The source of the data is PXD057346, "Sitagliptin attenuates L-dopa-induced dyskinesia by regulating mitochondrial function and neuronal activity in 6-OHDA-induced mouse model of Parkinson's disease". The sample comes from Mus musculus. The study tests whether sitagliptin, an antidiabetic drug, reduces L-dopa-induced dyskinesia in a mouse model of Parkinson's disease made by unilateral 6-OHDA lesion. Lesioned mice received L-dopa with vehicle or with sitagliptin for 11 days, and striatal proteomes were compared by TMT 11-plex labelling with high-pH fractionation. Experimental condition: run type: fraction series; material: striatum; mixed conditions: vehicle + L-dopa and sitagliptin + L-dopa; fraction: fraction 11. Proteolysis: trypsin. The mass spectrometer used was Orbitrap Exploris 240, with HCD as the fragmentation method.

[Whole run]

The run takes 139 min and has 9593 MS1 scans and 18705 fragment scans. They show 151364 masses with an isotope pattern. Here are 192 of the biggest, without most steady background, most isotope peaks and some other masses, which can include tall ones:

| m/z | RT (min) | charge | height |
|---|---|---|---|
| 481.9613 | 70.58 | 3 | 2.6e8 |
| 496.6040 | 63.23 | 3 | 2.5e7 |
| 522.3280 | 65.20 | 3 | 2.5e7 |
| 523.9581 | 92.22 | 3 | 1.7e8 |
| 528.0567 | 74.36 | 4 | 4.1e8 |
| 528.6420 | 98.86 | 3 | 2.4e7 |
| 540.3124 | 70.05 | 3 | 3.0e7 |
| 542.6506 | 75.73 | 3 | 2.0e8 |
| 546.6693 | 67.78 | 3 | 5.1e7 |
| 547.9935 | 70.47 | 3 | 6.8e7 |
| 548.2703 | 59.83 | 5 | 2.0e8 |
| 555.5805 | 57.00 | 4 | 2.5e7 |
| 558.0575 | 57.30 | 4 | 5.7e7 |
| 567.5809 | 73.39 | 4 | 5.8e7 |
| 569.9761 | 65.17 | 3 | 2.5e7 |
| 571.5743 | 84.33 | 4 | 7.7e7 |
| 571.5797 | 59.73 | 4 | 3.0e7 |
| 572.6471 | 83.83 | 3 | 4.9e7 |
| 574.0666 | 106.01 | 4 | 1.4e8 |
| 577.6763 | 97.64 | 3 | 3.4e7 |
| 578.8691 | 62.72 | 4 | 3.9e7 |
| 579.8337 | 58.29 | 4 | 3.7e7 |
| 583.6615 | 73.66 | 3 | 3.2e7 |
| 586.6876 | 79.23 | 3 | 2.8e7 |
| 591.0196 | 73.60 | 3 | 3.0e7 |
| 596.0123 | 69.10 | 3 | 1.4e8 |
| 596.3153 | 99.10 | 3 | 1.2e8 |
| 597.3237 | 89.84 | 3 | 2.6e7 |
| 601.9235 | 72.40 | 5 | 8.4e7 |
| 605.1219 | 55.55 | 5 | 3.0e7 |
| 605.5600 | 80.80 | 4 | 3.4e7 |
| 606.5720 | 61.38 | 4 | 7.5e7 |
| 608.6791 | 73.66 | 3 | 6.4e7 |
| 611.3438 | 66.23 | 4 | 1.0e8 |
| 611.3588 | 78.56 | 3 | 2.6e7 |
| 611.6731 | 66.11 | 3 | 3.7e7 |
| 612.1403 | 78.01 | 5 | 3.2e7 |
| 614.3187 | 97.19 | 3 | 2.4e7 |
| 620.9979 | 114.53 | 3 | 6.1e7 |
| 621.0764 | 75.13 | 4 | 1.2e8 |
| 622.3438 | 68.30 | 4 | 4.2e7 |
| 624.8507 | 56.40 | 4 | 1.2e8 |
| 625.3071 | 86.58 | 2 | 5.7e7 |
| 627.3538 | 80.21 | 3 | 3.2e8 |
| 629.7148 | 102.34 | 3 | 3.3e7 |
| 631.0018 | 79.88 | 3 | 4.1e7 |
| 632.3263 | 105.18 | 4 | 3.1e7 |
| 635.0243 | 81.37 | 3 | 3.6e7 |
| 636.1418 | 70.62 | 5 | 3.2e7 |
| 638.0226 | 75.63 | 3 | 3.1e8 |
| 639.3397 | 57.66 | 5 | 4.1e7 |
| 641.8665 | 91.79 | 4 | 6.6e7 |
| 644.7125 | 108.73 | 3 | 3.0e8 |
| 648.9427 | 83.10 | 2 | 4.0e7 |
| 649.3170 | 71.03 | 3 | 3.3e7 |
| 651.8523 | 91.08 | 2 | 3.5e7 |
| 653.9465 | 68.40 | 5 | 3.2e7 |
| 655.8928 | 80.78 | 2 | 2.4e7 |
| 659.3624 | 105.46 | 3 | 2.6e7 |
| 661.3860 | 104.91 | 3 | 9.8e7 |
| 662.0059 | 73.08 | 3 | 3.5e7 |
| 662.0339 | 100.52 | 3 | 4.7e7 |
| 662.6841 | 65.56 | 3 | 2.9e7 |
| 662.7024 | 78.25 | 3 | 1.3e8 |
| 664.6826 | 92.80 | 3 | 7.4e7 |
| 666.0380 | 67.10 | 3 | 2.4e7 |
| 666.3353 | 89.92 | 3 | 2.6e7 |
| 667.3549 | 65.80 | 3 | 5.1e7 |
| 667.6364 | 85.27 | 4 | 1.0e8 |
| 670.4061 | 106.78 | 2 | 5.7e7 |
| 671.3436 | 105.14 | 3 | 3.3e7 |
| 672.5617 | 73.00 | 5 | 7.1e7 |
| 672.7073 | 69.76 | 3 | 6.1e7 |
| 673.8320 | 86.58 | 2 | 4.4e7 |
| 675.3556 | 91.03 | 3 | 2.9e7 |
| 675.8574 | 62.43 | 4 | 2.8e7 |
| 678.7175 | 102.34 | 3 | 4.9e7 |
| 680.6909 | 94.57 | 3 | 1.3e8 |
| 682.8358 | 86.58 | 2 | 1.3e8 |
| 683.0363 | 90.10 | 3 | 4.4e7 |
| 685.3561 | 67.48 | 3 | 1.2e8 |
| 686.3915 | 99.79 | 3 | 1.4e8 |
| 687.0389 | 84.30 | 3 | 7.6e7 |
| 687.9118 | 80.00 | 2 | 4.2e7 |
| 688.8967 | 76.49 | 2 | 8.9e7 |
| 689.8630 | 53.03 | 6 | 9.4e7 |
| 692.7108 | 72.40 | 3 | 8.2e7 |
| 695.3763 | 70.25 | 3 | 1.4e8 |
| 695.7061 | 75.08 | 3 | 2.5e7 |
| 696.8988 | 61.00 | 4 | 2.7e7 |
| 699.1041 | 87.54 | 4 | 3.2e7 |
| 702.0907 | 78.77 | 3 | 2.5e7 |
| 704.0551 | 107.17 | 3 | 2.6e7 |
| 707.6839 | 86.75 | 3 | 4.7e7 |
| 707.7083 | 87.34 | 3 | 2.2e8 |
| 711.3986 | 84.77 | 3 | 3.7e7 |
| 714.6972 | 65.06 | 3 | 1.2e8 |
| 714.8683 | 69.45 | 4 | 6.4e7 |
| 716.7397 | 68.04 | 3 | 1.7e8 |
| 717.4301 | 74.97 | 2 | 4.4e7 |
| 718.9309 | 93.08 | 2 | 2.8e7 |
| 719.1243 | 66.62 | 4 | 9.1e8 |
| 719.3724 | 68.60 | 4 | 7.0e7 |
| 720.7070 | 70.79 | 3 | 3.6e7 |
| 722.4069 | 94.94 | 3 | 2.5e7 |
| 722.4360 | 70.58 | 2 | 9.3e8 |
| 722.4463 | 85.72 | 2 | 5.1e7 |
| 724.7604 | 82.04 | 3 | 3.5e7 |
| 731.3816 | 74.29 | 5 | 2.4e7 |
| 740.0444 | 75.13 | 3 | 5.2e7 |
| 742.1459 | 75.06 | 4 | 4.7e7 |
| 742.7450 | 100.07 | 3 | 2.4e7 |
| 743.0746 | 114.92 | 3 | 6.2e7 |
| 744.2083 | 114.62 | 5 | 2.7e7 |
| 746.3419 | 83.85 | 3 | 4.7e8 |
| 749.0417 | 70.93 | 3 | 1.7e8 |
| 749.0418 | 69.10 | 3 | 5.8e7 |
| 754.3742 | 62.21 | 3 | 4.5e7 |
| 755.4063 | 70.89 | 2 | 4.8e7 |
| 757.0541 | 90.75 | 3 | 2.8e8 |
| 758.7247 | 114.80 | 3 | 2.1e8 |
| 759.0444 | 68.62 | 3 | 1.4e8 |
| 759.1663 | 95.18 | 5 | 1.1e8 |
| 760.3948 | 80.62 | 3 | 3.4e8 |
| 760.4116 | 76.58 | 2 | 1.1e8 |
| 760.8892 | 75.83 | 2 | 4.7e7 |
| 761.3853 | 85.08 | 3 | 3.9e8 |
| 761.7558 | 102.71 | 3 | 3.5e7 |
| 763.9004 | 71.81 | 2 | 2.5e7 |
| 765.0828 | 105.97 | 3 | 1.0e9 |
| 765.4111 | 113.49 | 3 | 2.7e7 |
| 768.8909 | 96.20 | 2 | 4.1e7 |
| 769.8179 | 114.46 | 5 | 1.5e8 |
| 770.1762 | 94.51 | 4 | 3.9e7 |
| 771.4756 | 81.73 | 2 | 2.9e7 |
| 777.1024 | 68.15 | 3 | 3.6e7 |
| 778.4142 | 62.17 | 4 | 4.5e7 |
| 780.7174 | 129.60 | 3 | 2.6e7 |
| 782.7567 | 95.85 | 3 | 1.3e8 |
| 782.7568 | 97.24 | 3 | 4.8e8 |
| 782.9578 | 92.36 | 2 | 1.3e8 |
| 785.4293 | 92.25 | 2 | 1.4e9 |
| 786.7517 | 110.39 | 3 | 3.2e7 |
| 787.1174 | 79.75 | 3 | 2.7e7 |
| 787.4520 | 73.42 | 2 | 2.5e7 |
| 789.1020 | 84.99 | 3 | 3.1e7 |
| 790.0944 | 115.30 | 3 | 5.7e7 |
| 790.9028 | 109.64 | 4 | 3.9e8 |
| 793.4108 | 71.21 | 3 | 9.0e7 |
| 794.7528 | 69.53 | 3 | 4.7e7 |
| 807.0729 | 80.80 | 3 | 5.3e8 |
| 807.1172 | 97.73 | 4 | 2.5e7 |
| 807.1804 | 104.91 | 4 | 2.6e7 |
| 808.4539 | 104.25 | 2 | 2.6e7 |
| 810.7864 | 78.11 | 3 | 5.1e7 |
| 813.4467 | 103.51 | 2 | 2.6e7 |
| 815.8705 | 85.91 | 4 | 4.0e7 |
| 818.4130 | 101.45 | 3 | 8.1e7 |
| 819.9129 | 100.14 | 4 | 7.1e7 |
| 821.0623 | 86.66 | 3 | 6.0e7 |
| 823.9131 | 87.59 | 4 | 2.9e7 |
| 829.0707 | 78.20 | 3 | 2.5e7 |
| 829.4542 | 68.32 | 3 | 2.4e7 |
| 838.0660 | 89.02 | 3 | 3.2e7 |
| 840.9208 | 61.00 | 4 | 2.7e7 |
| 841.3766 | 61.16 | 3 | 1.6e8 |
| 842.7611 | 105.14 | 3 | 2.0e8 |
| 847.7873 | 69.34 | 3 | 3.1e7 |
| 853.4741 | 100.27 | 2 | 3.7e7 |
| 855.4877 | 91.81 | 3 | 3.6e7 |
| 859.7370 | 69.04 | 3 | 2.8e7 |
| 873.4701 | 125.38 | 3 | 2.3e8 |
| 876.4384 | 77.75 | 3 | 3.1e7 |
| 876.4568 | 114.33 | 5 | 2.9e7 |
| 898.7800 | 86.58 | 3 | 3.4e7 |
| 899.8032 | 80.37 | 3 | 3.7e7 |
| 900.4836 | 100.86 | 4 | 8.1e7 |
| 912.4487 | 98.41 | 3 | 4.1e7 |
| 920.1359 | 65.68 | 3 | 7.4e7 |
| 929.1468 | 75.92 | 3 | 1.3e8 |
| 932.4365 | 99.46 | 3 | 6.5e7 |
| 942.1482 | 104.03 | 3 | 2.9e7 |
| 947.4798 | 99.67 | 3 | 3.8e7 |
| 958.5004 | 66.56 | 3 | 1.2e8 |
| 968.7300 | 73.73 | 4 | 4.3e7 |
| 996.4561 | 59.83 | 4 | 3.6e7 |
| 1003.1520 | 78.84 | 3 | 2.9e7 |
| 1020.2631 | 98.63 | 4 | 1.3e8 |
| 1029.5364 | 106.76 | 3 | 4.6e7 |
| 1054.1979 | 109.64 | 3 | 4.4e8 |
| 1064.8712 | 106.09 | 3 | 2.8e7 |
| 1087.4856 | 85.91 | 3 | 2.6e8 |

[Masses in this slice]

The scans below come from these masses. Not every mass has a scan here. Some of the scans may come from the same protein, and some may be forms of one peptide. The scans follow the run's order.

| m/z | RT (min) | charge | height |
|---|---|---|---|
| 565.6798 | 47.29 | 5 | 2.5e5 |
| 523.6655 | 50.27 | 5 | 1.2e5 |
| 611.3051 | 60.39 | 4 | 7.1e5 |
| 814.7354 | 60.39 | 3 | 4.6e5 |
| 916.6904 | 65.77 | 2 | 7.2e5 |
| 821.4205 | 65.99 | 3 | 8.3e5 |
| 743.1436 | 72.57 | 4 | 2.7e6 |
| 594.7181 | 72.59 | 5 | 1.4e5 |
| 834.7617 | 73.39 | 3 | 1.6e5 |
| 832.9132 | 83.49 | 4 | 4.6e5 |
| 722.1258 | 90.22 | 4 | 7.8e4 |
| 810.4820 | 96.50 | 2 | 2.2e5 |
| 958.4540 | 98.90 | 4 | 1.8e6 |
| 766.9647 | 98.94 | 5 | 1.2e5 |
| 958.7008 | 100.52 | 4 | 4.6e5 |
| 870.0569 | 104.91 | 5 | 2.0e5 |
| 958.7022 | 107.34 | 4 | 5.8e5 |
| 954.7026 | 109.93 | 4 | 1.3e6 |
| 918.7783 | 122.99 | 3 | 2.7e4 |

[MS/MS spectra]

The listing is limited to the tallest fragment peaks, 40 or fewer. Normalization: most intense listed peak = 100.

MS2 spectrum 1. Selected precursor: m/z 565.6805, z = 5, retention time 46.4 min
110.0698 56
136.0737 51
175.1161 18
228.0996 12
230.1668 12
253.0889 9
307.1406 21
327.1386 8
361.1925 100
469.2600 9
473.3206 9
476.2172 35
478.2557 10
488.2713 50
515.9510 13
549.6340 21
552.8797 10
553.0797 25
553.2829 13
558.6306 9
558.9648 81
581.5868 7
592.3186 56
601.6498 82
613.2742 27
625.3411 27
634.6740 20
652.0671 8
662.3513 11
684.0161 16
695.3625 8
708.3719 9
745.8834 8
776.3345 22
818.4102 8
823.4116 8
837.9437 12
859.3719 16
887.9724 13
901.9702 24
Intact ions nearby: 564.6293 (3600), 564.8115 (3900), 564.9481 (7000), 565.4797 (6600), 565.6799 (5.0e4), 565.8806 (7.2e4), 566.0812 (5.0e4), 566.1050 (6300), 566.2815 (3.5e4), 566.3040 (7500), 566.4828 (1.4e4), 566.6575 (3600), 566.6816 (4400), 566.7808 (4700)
Best match: [TMT6plex]-GK[TMT6plex]SEDTAREIEQVM[Oxidation]YHDWR (prob. 99%)
Labelled peaks: 110.0698 = immonium H, 136.0737 = immonium Y, 175.1161 = y(1), 230.1668 = tag ion, 253.0889 = internal HD, 307.1406 = y(4)²⁺, 361.1925 = y(2), 476.2172 = y(3), 478.2557 = b(9)³⁺, 488.2713 = b(5)²⁺, 515.9510 = b(10)³⁺, 552.8797 = precursor-CH4SO⁵⁺, 553.0797 = precursor-CH4SO⁵⁺ 13C, 553.2829 = precursor-CH4SO⁵⁺ 13C2, 558.9648 = b(11)³⁺, 601.6498 = b(12)³⁺, 613.2742 = y(4), 634.6740 = b(13)³⁺, 708.3719 = b(9)-NH3²⁺, 776.3345 = y(5), 837.9437 = b(11)²⁺, 859.3719 = y(6)-CH4SO, 901.9702 = b(12)²⁺

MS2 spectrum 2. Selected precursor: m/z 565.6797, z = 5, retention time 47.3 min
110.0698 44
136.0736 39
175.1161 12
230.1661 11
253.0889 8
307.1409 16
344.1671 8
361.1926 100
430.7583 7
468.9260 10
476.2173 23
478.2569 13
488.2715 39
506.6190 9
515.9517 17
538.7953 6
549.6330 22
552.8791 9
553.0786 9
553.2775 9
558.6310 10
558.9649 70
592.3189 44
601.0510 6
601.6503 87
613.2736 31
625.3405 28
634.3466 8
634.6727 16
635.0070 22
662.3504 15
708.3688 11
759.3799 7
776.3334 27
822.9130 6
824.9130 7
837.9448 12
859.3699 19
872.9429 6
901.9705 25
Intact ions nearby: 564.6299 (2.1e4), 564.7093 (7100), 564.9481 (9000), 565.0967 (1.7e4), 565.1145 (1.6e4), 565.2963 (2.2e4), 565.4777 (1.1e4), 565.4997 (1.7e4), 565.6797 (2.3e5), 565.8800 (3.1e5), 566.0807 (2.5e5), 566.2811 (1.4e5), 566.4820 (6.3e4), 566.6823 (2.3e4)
The same precursor as scan 1. Recurring here: that scan's b(12)³⁺, b(13)³⁺, y(1), y(2), y(3), y(4), y(4)²⁺ and y(5).
Best match: [TMT6plex]-GK[TMT6plex]SEDTAREIEQVM[Oxidation]YHDWR (prob. 99%)
Labelled peaks: 110.0698 = immonium H, 136.0736 = immonium Y, 175.1161 = y(1), 230.1661 = tag ion, 253.0889 = internal HD, 307.1409 = y(4)²⁺, 344.1671 = y(2)-NH3, 361.1926 = y(2), 430.7583 = b(4)²⁺, 476.2173 = y(3), 478.2569 = b(9)³⁺, 488.2715 = b(5)²⁺, 515.9517 = b(10)³⁺, 538.7953 = b(6)²⁺, 552.8791 = precursor-CH4SO⁵⁺, 553.0786 = precursor-CH4SO⁵⁺ 13C, 553.2775 = precursor-CH4SO⁵⁺ 13C2, 558.9649 = b(11)³⁺, 601.6503 = b(12)³⁺, 613.2736 = y(4), 634.6727 = b(13)³⁺, 635.0070 = b(13)³⁺ 13C, 708.3688 = b(9)-NH3²⁺, 776.3334 = y(5), 837.9448 = b(11)²⁺, 859.3699 = y(6)-CH4SO, 901.9705 = b(12)²⁺

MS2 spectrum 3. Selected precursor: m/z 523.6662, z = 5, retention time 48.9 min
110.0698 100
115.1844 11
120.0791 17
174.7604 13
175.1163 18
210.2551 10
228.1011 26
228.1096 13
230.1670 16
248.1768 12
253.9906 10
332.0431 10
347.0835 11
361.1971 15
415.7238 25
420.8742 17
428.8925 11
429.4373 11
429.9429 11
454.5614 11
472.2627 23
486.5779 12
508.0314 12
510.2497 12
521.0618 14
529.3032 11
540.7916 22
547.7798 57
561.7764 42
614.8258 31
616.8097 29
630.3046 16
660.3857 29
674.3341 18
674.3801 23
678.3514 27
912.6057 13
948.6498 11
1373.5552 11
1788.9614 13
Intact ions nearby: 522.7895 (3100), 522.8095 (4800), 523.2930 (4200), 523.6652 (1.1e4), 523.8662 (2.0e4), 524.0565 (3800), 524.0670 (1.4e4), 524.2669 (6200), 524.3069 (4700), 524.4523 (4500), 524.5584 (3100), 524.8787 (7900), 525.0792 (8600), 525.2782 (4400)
Best match: [TMT6plex]-ETVRDYEHQFHLRLEQER (prob. 90%)
Labelled peaks: 110.0698 = immonium H, 120.0791 = immonium F, 175.1163 = y(1), 230.1670 = tag ion, 415.7238 = y(6)²⁺, 472.2627 = y(7)²⁺, 540.7916 = y(8)²⁺, 561.7764 = b(7)²⁺, 630.3046 = b(8)²⁺, 674.3341 = y(5), 678.3514 = y(10)²⁺

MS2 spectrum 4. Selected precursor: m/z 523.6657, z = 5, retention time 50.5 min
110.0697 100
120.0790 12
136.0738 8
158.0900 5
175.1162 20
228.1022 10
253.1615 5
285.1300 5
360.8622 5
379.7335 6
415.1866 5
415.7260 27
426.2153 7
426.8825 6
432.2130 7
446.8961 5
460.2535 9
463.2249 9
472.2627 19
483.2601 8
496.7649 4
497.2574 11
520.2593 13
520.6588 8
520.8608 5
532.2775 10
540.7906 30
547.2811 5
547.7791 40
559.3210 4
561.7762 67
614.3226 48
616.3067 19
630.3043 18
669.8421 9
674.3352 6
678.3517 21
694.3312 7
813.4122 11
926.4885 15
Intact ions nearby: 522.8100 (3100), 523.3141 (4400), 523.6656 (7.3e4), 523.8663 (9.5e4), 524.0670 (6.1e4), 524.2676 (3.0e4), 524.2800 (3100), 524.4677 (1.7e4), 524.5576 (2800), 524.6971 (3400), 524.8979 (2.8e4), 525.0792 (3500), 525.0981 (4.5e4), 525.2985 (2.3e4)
The same precursor as scan 3, but 2 min later. Recurring here: scan 3's b(7)²⁺, b(8)²⁺, y(1), y(5), y(7)²⁺, y(8)²⁺ and y(10)²⁺.
Best match: [TMT6plex]-ETVRDYEHQFHLRLEQER (prob. 99%)
Labelled peaks: 110.0697 = immonium H, 120.0790 = immonium F, 136.0738 = immonium Y, 158.0900 = y(1)-NH3, 175.1162 = y(1), 285.1300 = internal FH, 360.8622 = y(8)³⁺, 415.1866 = y(3)-NH3, 415.7260 = b(5)²⁺, 432.2130 = y(3), 460.2535 = b(2), 463.2249 = b(9)³⁺, 472.2627 = y(7)²⁺, 497.2574 = b(6)²⁺, 520.2593 = precursor-NH3⁵⁺, 532.2775 = y(8)-NH3²⁺, 540.7906 = y(8)²⁺, 559.3210 = b(3), 561.7762 = b(7)²⁺, 614.3226 = y(9)²⁺, 630.3043 = b(8)²⁺, 669.8421 = y(10)-NH3²⁺, 674.3352 = y(5), 678.3517 = y(10)²⁺, 694.3312 = b(9)²⁺, 813.4122 = y(6)-NH3, 926.4885 = y(7)-NH3

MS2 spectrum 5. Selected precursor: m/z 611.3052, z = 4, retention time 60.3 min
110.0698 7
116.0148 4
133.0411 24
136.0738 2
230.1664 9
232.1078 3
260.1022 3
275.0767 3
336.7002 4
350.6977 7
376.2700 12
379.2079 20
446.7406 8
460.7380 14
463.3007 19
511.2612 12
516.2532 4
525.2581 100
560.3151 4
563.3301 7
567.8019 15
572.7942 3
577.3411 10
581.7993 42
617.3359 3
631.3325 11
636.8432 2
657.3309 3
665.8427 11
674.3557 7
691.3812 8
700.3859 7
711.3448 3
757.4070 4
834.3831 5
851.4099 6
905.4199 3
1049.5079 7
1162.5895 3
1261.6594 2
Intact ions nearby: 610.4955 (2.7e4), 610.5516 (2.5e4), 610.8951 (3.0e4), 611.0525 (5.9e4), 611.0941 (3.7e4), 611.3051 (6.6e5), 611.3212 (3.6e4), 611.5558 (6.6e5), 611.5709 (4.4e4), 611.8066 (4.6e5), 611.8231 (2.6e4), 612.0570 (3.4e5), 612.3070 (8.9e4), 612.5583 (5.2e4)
Best match: [TMT6plex]-LYGHGYEIVC[Carbamidomethyl]VAC[Carbamidomethyl]NNSK[TMT6plex] (prob. 99%)
Labelled peaks: 110.0698 = immonium H, 133.0411 = immonium C(cam), 136.0738 = immonium Y, 230.1664 = tag ion, 232.1078 = internal VC[Carbamidomethyl]-CO, 260.1022 = internal VC[Carbamidomethyl], 275.0767 = internal C[Carbamidomethyl]N, 350.6977 = b(4)²⁺, 376.2700 = y(1), 379.2079 = b(5)²⁺, 460.7380 = b(6)²⁺, 463.3007 = y(2), 511.2612 = y(7)²⁺, 516.2532 = b(7)-H2O²⁺, 525.2581 = b(7)²⁺, 560.3151 = y(3)-NH3, 563.3301 = b(3), 572.7942 = b(8)-H2O²⁺, 577.3411 = y(3), 581.7993 = b(8)²⁺, 631.3325 = b(9)²⁺, 674.3557 = y(4)-NH3, 691.3812 = y(4), 700.3859 = b(4), 711.3448 = b(10)²⁺, 757.4070 = b(5), 834.3831 = y(5)-NH3, 851.4099 = y(5), 905.4199 = y(6)-NH3, 1049.5079 = b(7), 1162.5895 = b(8), 1261.6594 = b(9)

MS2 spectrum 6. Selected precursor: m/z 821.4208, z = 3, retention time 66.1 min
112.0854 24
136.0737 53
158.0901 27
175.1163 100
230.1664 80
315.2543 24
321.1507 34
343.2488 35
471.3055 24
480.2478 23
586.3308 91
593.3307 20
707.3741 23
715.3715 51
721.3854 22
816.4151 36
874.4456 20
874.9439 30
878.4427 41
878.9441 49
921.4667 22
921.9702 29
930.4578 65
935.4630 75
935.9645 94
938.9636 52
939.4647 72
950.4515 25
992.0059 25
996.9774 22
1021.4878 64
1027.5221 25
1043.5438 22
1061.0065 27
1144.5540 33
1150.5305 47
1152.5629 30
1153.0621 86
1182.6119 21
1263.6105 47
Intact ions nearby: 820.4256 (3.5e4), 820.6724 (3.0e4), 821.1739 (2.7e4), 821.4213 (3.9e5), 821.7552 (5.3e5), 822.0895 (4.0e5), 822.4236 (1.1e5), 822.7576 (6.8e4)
Best match: [TMT6plex]-LQDETNLRLEAENNLAAYR (prob. 99%)
Labelled peaks: 112.0854 = immonium R-NH3, 136.0737 = immonium Y, 158.0901 = y(1)-NH3, 175.1163 = y(1), 230.1664 = tag ion, 315.2543 = a(1), 321.1507 = y(2)-NH3, 343.2488 = b(1), 471.3055 = b(2), 480.2478 = y(4), 586.3308 = b(3), 593.3307 = y(5), 707.3741 = y(6), 715.3715 = b(4), 721.3854 = b(10)²⁺, 816.4151 = b(5), 874.4456 = y(15)²⁺, 874.9439 = y(15)²⁺ 13C, 878.4427 = b(13)²⁺, 878.9441 = b(13)²⁺ 13C, 930.4578 = b(6), 935.4630 = b(14)²⁺, 935.9645 = b(14)²⁺ 13C, 938.9636 = y(16)²⁺, 939.4647 = y(16)²⁺ 13C, 950.4515 = y(8), 992.0059 = b(15)²⁺, 1021.4878 = y(9), 1027.5221 = b(16)²⁺, 1043.5438 = b(7), 1150.5305 = y(10), 1182.6119 = b(8)-NH3, 1263.6105 = y(11)

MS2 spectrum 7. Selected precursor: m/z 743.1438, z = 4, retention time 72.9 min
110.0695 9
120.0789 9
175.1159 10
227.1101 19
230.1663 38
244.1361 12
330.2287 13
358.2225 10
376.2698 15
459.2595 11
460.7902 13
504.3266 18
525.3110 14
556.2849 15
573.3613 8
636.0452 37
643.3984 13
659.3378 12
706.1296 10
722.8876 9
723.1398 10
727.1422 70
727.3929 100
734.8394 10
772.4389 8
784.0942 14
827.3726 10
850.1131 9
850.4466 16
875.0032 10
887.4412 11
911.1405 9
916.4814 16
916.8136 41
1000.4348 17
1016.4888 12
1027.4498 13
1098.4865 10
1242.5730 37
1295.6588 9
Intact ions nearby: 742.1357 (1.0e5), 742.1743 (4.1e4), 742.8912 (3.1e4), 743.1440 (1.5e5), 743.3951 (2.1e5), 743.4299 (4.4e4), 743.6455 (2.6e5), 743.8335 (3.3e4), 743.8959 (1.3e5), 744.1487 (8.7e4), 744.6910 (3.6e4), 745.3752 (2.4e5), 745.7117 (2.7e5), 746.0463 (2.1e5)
Best match: [TMT6plex]-QM[Oxidation]DTNNDGK[TMT6plex]LSLEEFIRGAK[TMT6plex] (prob. 90%)
Labelled peaks: 120.0789 = immonium F, 230.1663 = tag ion, 330.2287 = a(1), 358.2225 = b(1), 376.2698 = y(1), 460.7902 = y(6)²⁺, 504.3266 = y(3), 525.3110 = y(7)²⁺, 556.2849 = b(3)-CH4SO, 636.0452 = y(13)³⁺, 643.3984 = y(4)-NH3, 727.1422 = precursor-CH4SO⁴⁺, 727.3929 = precursor-CH4SO⁴⁺ 13C, 784.0942 = y(17)³⁺, 887.4412 = b(12)-H2O²⁺, 1000.4348 = b(7)-CH4SO, 1016.4888 = b(14)-H2O²⁺

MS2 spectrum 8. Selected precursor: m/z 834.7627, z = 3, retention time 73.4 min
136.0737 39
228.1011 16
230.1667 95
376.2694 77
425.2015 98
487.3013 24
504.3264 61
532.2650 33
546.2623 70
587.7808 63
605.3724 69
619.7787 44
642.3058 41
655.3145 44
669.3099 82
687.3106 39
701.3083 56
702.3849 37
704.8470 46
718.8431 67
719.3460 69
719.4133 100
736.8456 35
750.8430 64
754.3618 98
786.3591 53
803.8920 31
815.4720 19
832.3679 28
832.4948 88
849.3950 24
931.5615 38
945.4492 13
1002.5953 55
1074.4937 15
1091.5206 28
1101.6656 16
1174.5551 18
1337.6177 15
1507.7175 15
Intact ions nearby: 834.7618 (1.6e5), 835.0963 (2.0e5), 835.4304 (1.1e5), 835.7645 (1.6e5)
Best match: [TMT6plex]-SC[Carbamidomethyl]RTDLEM[Oxidation]YVAVLNTQK[TMT6plex] (prob. 99%)
Labelled peaks: 136.0737 = immonium Y, 230.1667 = tag ion, 376.2694 = y(1), 425.2015 = b(5)²⁺, 487.3013 = y(2)-NH3, 504.3264 = y(2), 546.2623 = b(7)²⁺, 605.3724 = y(3), 619.7787 = b(8)²⁺, 701.3083 = b(9)²⁺, 702.3849 = y(4)-NH3, 719.4133 = y(4), 750.8430 = b(10)²⁺, 786.3591 = b(11)²⁺, 815.4720 = y(5)-NH3, 832.3679 = b(5)-NH3, 832.4948 = y(5), 849.3950 = b(5), 931.5615 = y(6), 945.4492 = b(6)-NH3, 1002.5953 = y(7), 1074.4937 = b(7)-NH3, 1091.5206 = b(7), 1101.6656 = y(8), 1174.5551 = b(8)-CH4SO, 1337.6177 = b(9)-CH4SO, 1507.7175 = b(11)-CH4SO

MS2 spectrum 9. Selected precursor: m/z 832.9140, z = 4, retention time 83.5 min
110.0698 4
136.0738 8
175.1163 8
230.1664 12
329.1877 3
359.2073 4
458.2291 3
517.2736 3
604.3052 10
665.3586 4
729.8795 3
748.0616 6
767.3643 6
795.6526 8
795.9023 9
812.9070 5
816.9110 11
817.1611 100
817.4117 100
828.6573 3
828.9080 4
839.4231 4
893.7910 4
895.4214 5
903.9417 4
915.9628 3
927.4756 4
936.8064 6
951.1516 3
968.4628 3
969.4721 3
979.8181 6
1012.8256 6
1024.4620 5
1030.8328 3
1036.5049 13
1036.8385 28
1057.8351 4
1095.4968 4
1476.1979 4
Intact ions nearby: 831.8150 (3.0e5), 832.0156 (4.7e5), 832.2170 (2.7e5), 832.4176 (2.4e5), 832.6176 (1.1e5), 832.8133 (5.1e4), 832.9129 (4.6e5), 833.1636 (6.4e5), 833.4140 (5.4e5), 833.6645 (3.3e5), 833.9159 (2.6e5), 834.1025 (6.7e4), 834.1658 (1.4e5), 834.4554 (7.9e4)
Best match: [TMT6plex]-ESASYQEALARLEEEGQSLK[TMT6plex]EEM[Oxidation]AR (prob. 90%)
Labelled peaks: 136.0738 = immonium Y, 175.1163 = y(1), 230.1664 = tag ion, 329.1877 = y(3)-CH4SO, 359.2073 = b(1), 458.2291 = y(4)-CH4SO, 517.2736 = b(3), 604.3052 = b(4), 767.3643 = b(5), 816.9110 = precursor-CH4SO⁴⁺, 828.6573 = precursor-NH3⁴⁺, 828.9080 = precursor-NH3⁴⁺ 13C, 839.4231 = b(13)²⁺, 895.4214 = b(6), 903.9417 = b(14)²⁺, 968.4628 = b(15)²⁺, 1024.4620 = b(7), 1095.4968 = b(8)

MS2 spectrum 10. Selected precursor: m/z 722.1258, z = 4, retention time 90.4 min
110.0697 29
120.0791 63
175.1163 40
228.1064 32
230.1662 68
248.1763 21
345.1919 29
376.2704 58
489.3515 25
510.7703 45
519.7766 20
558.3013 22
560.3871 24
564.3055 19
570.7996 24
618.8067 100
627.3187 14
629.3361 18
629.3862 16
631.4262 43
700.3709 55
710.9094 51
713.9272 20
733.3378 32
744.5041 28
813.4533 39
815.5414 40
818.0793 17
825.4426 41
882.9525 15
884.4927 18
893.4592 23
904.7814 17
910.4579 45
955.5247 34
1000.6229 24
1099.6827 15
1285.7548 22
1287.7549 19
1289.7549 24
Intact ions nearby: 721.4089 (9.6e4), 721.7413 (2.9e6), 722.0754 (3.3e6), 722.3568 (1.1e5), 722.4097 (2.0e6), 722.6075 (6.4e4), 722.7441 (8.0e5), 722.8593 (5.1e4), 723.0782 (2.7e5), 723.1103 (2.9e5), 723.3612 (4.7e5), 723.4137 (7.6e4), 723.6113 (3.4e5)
Best match: [TMT6plex]-IFRQMDTN[Deamidated]NDGK[TMT6plex]LSLEEFIR (prob. 90%)
Labelled peaks: 120.0791 = immonium F, 175.1163 = y(1), 230.1662 = tag ion, 510.7703 = b(6)²⁺, 564.3055 = y(4), 618.8067 = b(8)²⁺, 627.3187 = b(12)³⁺, 629.3862 = b(3)-NH3, 710.9094 = y(10)²⁺, 733.3378 = b(10)²⁺, 825.4426 = y(12)²⁺, 882.9525 = y(13)²⁺, 893.4592 = y(7)

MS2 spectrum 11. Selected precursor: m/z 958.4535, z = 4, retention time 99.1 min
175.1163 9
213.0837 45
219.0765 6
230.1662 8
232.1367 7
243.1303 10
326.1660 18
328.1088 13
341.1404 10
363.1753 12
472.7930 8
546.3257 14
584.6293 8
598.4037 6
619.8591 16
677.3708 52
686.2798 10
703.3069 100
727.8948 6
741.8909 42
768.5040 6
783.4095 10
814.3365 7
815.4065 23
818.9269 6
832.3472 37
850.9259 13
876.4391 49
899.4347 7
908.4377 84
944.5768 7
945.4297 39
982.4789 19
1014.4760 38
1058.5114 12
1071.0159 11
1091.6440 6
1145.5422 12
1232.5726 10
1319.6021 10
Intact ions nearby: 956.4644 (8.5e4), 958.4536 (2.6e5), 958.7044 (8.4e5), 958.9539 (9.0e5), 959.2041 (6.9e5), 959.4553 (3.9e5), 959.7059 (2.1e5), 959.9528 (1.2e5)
Best match: [TMT6plex]-K[TMT6plex]TQQFFDEM[Oxidation]ADPDLLEESSSLLEPNEMGR (prob. 99%)
Labelled peaks: 175.1163 = y(1), 213.0837 = internal DP, 219.0765 = internal M[Oxidation]A, 230.1662 = tag ion, 232.1367 = y(2), 243.1303 = internal LE, 326.1660 = internal PDL, 328.1088 = internal DPD, 341.1404 = internal EPN, 363.1753 = y(3), 472.7930 = b(4)²⁺, 546.3257 = b(5)²⁺, 619.8591 = b(6)²⁺, 677.3708 = b(7)²⁺, 686.2798 = y(6)-NH3, 703.3069 = y(6), 741.8909 = b(8)²⁺, 814.3365 = y(7)-H2O, 815.4065 = b(9)²⁺, 832.3472 = y(7), 850.9259 = b(10)²⁺, 899.4347 = b(11)-H2O²⁺, 908.4377 = b(11)²⁺, 944.5768 = b(4), 945.4297 = y(8), 1014.4760 = b(13)²⁺, 1058.5114 = y(9), 1071.0159 = b(14)²⁺, 1091.6440 = b(5), 1145.5422 = y(10), 1232.5726 = y(11), 1319.6021 = y(12)

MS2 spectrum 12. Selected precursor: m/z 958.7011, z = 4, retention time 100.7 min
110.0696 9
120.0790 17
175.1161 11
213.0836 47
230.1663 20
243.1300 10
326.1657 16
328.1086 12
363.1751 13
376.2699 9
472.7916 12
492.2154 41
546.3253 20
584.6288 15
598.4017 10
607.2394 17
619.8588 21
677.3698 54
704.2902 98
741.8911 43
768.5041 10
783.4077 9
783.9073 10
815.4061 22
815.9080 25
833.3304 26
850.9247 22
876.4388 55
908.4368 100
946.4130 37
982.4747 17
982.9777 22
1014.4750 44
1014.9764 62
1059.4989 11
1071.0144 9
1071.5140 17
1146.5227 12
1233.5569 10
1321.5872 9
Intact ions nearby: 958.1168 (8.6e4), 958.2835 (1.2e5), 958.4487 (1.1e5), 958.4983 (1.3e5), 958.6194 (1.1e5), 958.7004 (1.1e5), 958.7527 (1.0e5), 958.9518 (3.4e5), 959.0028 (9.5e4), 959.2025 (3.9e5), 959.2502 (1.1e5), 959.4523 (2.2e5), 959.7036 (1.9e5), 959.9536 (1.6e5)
Compared with scan 11, the neutral mass is about 0.99 Da heavier. Recurring here: that scan's b(8)²⁺, b(9)²⁺, b(10)²⁺, b(11)²⁺, b(13)²⁺, b(14)²⁺, y(1) and y(3). Moved by the same mass: that scan's y(6) to 704.2902, y(7) to 833.3304, y(8) to 946.4130, y(9) to 1059.4989, y(10) to 1146.5227.
Best match: [TMT6plex]-K[TMT6plex]TQQFFDEM[Oxidation]ADPDLLEESSSLLEPN[Deamidated]EMGR (prob. 99%)
Labelled peaks: 120.0790 = immonium F, 175.1161 = y(1), 213.0836 = internal DP, 230.1663 = tag ion, 243.1300 = internal LE, 326.1657 = internal PDL, 328.1086 = internal DPD, 363.1751 = y(3), 472.7916 = b(4)²⁺, 492.2154 = y(4), 546.3253 = b(5)²⁺, 607.2394 = y(5), 619.8588 = b(6)²⁺, 677.3698 = b(7)²⁺, 704.2902 = y(6), 741.8911 = b(8)²⁺, 815.4061 = b(9)²⁺, 815.9080 = b(9)²⁺ 13C, 833.3304 = y(7), 850.9247 = b(10)²⁺, 908.4368 = b(11)²⁺, 946.4130 = y(8), 1014.4750 = b(13)²⁺, 1014.9764 = b(13)²⁺ 13C, 1059.4989 = y(9), 1071.0144 = b(14)²⁺, 1071.5140 = b(14)²⁺ 13C, 1146.5227 = y(10), 1233.5569 = y(11)

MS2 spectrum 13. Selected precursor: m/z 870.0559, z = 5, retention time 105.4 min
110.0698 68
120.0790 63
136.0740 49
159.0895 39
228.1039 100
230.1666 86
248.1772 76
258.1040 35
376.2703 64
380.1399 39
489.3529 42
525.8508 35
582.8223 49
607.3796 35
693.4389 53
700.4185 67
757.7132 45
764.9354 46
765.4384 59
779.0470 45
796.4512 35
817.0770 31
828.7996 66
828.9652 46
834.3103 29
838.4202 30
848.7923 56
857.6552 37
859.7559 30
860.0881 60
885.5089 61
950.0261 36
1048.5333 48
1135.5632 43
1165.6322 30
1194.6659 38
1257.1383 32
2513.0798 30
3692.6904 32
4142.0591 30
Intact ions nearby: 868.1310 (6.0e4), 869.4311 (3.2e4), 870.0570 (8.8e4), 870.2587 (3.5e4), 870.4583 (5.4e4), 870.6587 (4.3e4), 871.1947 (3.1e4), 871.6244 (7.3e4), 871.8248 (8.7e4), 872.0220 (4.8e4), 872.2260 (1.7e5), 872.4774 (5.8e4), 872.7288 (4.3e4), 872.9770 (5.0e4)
Best match: [TMT6plex]-LRPEM[Oxidation]LQDLRENTEFSELELQEWYK[TMT6plex]GFLK[TMT6plex] isolated at M+1 (prob. 70%); else [TMT6plex]-LRPEM[Oxidation]LQDLREN[Deamidated]TEFSELELQEWYK[TMT6plex]GFLK[TMT6plex] (prob. 15%); else another sequence or form (prob. 15%)
Deamidation and a 13C precursor both add about 1 Da.
Labelled peaks, assuming the first: 120.0790 = immonium F, 136.0740 = immonium Y, 159.0895 = immonium W, 230.1666 = tag ion, 376.2703 = y(1), 489.3529 = y(2), 525.8508 = y(5)²⁺, 607.3796 = y(6)²⁺, 693.4389 = y(4), 700.4185 = y(7)²⁺, 764.9354 = y(8)²⁺, 765.4384 = y(8)²⁺ 13C, 828.9652 = y(9)²⁺, 885.5089 = y(10)²⁺, 950.0261 = y(11)²⁺

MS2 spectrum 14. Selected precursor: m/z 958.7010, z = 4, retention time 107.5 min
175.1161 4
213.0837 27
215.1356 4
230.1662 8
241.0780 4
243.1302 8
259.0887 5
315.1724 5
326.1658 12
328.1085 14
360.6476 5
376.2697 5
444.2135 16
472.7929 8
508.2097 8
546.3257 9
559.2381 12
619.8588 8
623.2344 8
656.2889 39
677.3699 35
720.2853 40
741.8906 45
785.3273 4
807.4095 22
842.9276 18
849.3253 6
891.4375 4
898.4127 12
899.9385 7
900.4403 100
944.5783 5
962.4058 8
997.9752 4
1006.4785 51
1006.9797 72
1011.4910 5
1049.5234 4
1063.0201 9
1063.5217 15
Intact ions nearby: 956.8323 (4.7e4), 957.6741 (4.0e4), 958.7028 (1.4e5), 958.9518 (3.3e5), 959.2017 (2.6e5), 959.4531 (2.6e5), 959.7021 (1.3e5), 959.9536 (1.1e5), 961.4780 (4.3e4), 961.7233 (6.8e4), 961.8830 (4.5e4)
The same precursor as scan 12, but 7 min later. A modification may sit on another residue here, which would move the fragments between the two sites. Recurring here: scan 12's b(4)²⁺, b(5)²⁺, b(6)²⁺, b(7)²⁺, b(8)²⁺ and y(1).
Best match: [TMT6plex]-K[TMT6plex]TQQFFDEMADPDLLEESSSLLEPN[Deamidated]EM[Oxidation]GR (prob. 98%)
Labelled peaks: 175.1161 = y(1), 213.0837 = internal DP, 215.1356 = internal LE-CO, 230.1662 = tag ion, 241.0780 = internal EE-H2O, 243.1302 = internal LE, 259.0887 = internal EE, 315.1724 = y(3)-CH4SO, 326.1658 = internal PDL, 328.1085 = internal DPD, 360.6476 = y(6)²⁺, 444.2135 = y(4)-CH4SO, 472.7929 = b(4)²⁺, 508.2097 = y(4), 546.3257 = b(5)²⁺, 559.2381 = y(5)-CH4SO, 619.8588 = b(6)²⁺, 623.2344 = y(5), 656.2889 = y(6)-CH4SO, 677.3699 = b(7)²⁺, 720.2853 = y(6), 741.8906 = b(8)²⁺, 785.3273 = y(7)-CH4SO, 807.4095 = b(9)²⁺, 842.9276 = b(10)²⁺, 849.3253 = y(7), 891.4375 = b(11)-H2O²⁺, 898.4127 = y(8)-CH4SO, 900.4403 = b(11)²⁺, 944.5783 = b(4), 962.4058 = y(8), 1006.4785 = b(13)²⁺, 1006.9797 = b(13)²⁺ 13C, 1011.4910 = y(9)-CH4SO, 1063.0201 = b(14)²⁺, 1063.5217 = b(14)²⁺ 13C

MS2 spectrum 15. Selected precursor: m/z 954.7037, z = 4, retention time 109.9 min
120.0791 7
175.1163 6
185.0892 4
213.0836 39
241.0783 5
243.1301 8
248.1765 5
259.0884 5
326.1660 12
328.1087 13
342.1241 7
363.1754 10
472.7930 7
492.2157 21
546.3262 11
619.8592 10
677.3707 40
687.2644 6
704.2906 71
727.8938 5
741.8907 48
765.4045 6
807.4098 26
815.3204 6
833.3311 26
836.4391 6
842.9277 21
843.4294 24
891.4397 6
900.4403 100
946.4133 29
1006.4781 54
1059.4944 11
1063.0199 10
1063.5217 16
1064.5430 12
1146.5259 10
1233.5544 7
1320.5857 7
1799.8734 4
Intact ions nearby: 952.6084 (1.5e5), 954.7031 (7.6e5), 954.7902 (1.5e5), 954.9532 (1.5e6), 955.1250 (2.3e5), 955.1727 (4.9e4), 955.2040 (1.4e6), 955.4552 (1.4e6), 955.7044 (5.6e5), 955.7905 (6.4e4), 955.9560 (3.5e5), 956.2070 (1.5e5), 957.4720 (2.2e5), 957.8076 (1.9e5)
Against scan 14, the neutral mass is about 15.99 Da lighter. The peaks in common include that scan's b(7)²⁺, b(8)²⁺, b(9)²⁺, b(10)²⁺, b(11)²⁺, b(13)²⁺, b(14)²⁺ and y(1). Shifted by that mass: scan 14's y(4) to 492.2157, y(6) to 704.2906, y(7) to 833.3311, y(8) to 946.4133.
Best match: [TMT6plex]-K[TMT6plex]TQQFFDEMADPDLLEESSSLLEPN[Deamidated]EMGR (prob. 98%)
Labelled peaks: 120.0791 = immonium F, 175.1163 = y(1), 185.0892 = internal DP-CO, 213.0836 = internal DP, 241.0783 = internal EE-H2O, 243.1301 = internal LE, 259.0884 = internal EE, 326.1660 = internal PDL, 328.1087 = internal DPD, 342.1241 = internal EPN[Deamidated], 363.1754 = y(3), 472.7930 = b(4)²⁺, 492.2157 = y(4), 546.3262 = b(5)²⁺, 619.8592 = b(6)²⁺, 677.3707 = b(7)²⁺, 687.2644 = y(6)-NH3, 704.2906 = y(6), 741.8907 = b(8)²⁺, 807.4098 = b(9)²⁺, 815.3204 = y(7)-H2O, 833.3311 = y(7), 842.9277 = b(10)²⁺, 843.4294 = b(10)²⁺ 13C, 891.4397 = b(11)-H2O²⁺, 900.4403 = b(11)²⁺, 946.4133 = y(8), 1006.4781 = b(13)²⁺, 1059.4944 = y(9), 1063.0199 = b(14)²⁺, 1063.5217 = b(14)²⁺ 13C, 1146.5259 = y(10), 1233.5544 = y(11), 1320.5857 = y(12), 1799.8734 = b(11)

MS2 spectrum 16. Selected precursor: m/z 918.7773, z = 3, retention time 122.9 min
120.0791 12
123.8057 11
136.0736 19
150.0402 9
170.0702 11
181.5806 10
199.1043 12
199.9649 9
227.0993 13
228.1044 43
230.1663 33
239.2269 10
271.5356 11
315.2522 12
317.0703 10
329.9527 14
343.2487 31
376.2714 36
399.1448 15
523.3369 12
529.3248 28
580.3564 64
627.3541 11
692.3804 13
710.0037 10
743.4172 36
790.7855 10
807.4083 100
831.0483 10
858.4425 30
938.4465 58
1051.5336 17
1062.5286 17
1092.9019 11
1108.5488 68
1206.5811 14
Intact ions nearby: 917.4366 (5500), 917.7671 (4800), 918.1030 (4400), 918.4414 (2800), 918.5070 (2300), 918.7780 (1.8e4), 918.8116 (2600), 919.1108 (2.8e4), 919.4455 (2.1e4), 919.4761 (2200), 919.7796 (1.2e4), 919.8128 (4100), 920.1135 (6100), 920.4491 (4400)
Best match: [TMT6plex]-LWYDMLGVPEDGSGFDYGFK[TMT6plex] (prob. 99%)
Labelled peaks: 120.0791 = immonium F, 136.0736 = immonium Y, 199.1043 = internal PE-CO, 227.0993 = internal PE, 230.1663 = tag ion, 315.2522 = a(1), 343.2487 = b(1), 376.2714 = y(1), 399.1448 = internal PEDG, 523.3369 = y(2), 529.3248 = b(2), 580.3564 = y(3), 692.3804 = b(3), 743.4172 = y(4), 807.4083 = b(4), 858.4425 = y(5), 938.4465 = b(5), 1051.5336 = b(6), 1062.5286 = y(7), 1108.5488 = b(7), 1206.5811 = y(9)

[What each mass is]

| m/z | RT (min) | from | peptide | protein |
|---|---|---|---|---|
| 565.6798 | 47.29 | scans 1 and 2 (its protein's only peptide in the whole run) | [TMT6plex]-GK[TMT6plex]SEDTAREIEQVM[Oxidation]YHDWR | Mrps34 (rests on one peptide) |
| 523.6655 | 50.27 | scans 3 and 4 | [TMT6plex]-ETVRDYEHQFHLRLEQER | Rabep1 |
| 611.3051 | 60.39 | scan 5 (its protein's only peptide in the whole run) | [TMT6plex]-LYGHGYEIVC[Carbamidomethyl]VAC[Carbamidomethyl]NNSK[TMT6plex] | Elp2 (rests on one peptide) |
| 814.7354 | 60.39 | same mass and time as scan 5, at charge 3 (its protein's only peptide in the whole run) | [TMT6plex]-LYGHGYEIVC[Carbamidomethyl]VAC[Carbamidomethyl]NNSK[TMT6plex] | Elp2 (rests on one peptide) |
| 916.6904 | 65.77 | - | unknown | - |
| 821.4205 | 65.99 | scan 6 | [TMT6plex]-LQDETNLRLEAENNLAAYR | Gfap |
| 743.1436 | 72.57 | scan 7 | [TMT6plex]-QM[Oxidation]DTNNDGK[TMT6plex]LSLEEFIRGAK[TMT6plex] | Hpca |
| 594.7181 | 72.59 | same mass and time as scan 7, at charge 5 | [TMT6plex]-QM[Oxidation]DTNNDGK[TMT6plex]LSLEEFIRGAK[TMT6plex] | Hpca |
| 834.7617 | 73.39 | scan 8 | [TMT6plex]-SC[Carbamidomethyl]RTDLEM[Oxidation]YVAVLNTQK[TMT6plex] | Rabep1 |
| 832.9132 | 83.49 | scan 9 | [TMT6plex]-ESASYQEALARLEEEGQSLK[TMT6plex]EEM[Oxidation]AR | Gfap |
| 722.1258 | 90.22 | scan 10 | [TMT6plex]-IFRQMDTN[Deamidated]NDGK[TMT6plex]LSLEEFIR | Hpca |
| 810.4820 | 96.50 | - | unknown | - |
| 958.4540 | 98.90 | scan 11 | [TMT6plex]-K[TMT6plex]TQQFFDEM[Oxidation]ADPDLLEESSSLLEPNEMGR | Atp6v0a1 (or a close relative) |
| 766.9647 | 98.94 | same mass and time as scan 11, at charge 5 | [TMT6plex]-K[TMT6plex]TQQFFDEM[Oxidation]ADPDLLEESSSLLEPNEMGR | Atp6v0a1 (or a close relative) |
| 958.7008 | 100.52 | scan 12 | [TMT6plex]-K[TMT6plex]TQQFFDEM[Oxidation]ADPDLLEESSSLLEPN[Deamidated]EMGR | Atp6v0a1 (or a close relative) |
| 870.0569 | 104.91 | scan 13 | [TMT6plex]-LRPEM[Oxidation]LQDLRENTEFSELELQEWYK[TMT6plex]GFLK[TMT6plex] isolated at M+1 (uncertain) | Hpca |
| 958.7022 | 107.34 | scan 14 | [TMT6plex]-K[TMT6plex]TQQFFDEMADPDLLEESSSLLEPN[Deamidated]EM[Oxidation]GR | Atp6v0a1 (or a close relative) |
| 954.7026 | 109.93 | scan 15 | [TMT6plex]-K[TMT6plex]TQQFFDEMADPDLLEESSSLLEPN[Deamidated]EMGR | Atp6v0a1 (or a close relative) |
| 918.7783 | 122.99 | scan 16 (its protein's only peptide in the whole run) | [TMT6plex]-LWYDMLGVPEDGSGFDYGFK[TMT6plex] | Taf1 (rests on one peptide) |

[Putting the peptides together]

- Scans 3, 4 and 8: 2 peptides of Rab GTPase-binding effector protein 1 (Rabep1, O35551). These scans cover residues 123-140 and 229-245 of its 862 residues.
- Scans 6 and 9: 2 peptides of Glial fibrillary acidic protein (Gfap, P03995). These scans cover residues 152-170 and 317-341 of its 430 residues.
- Scans 7, 10 and 13: 3 peptides of Neuron-specific calcium-binding protein hippocalcin (Hpca, P84075). These scans cover residues 8-36 and 152-174 of its 193 residues.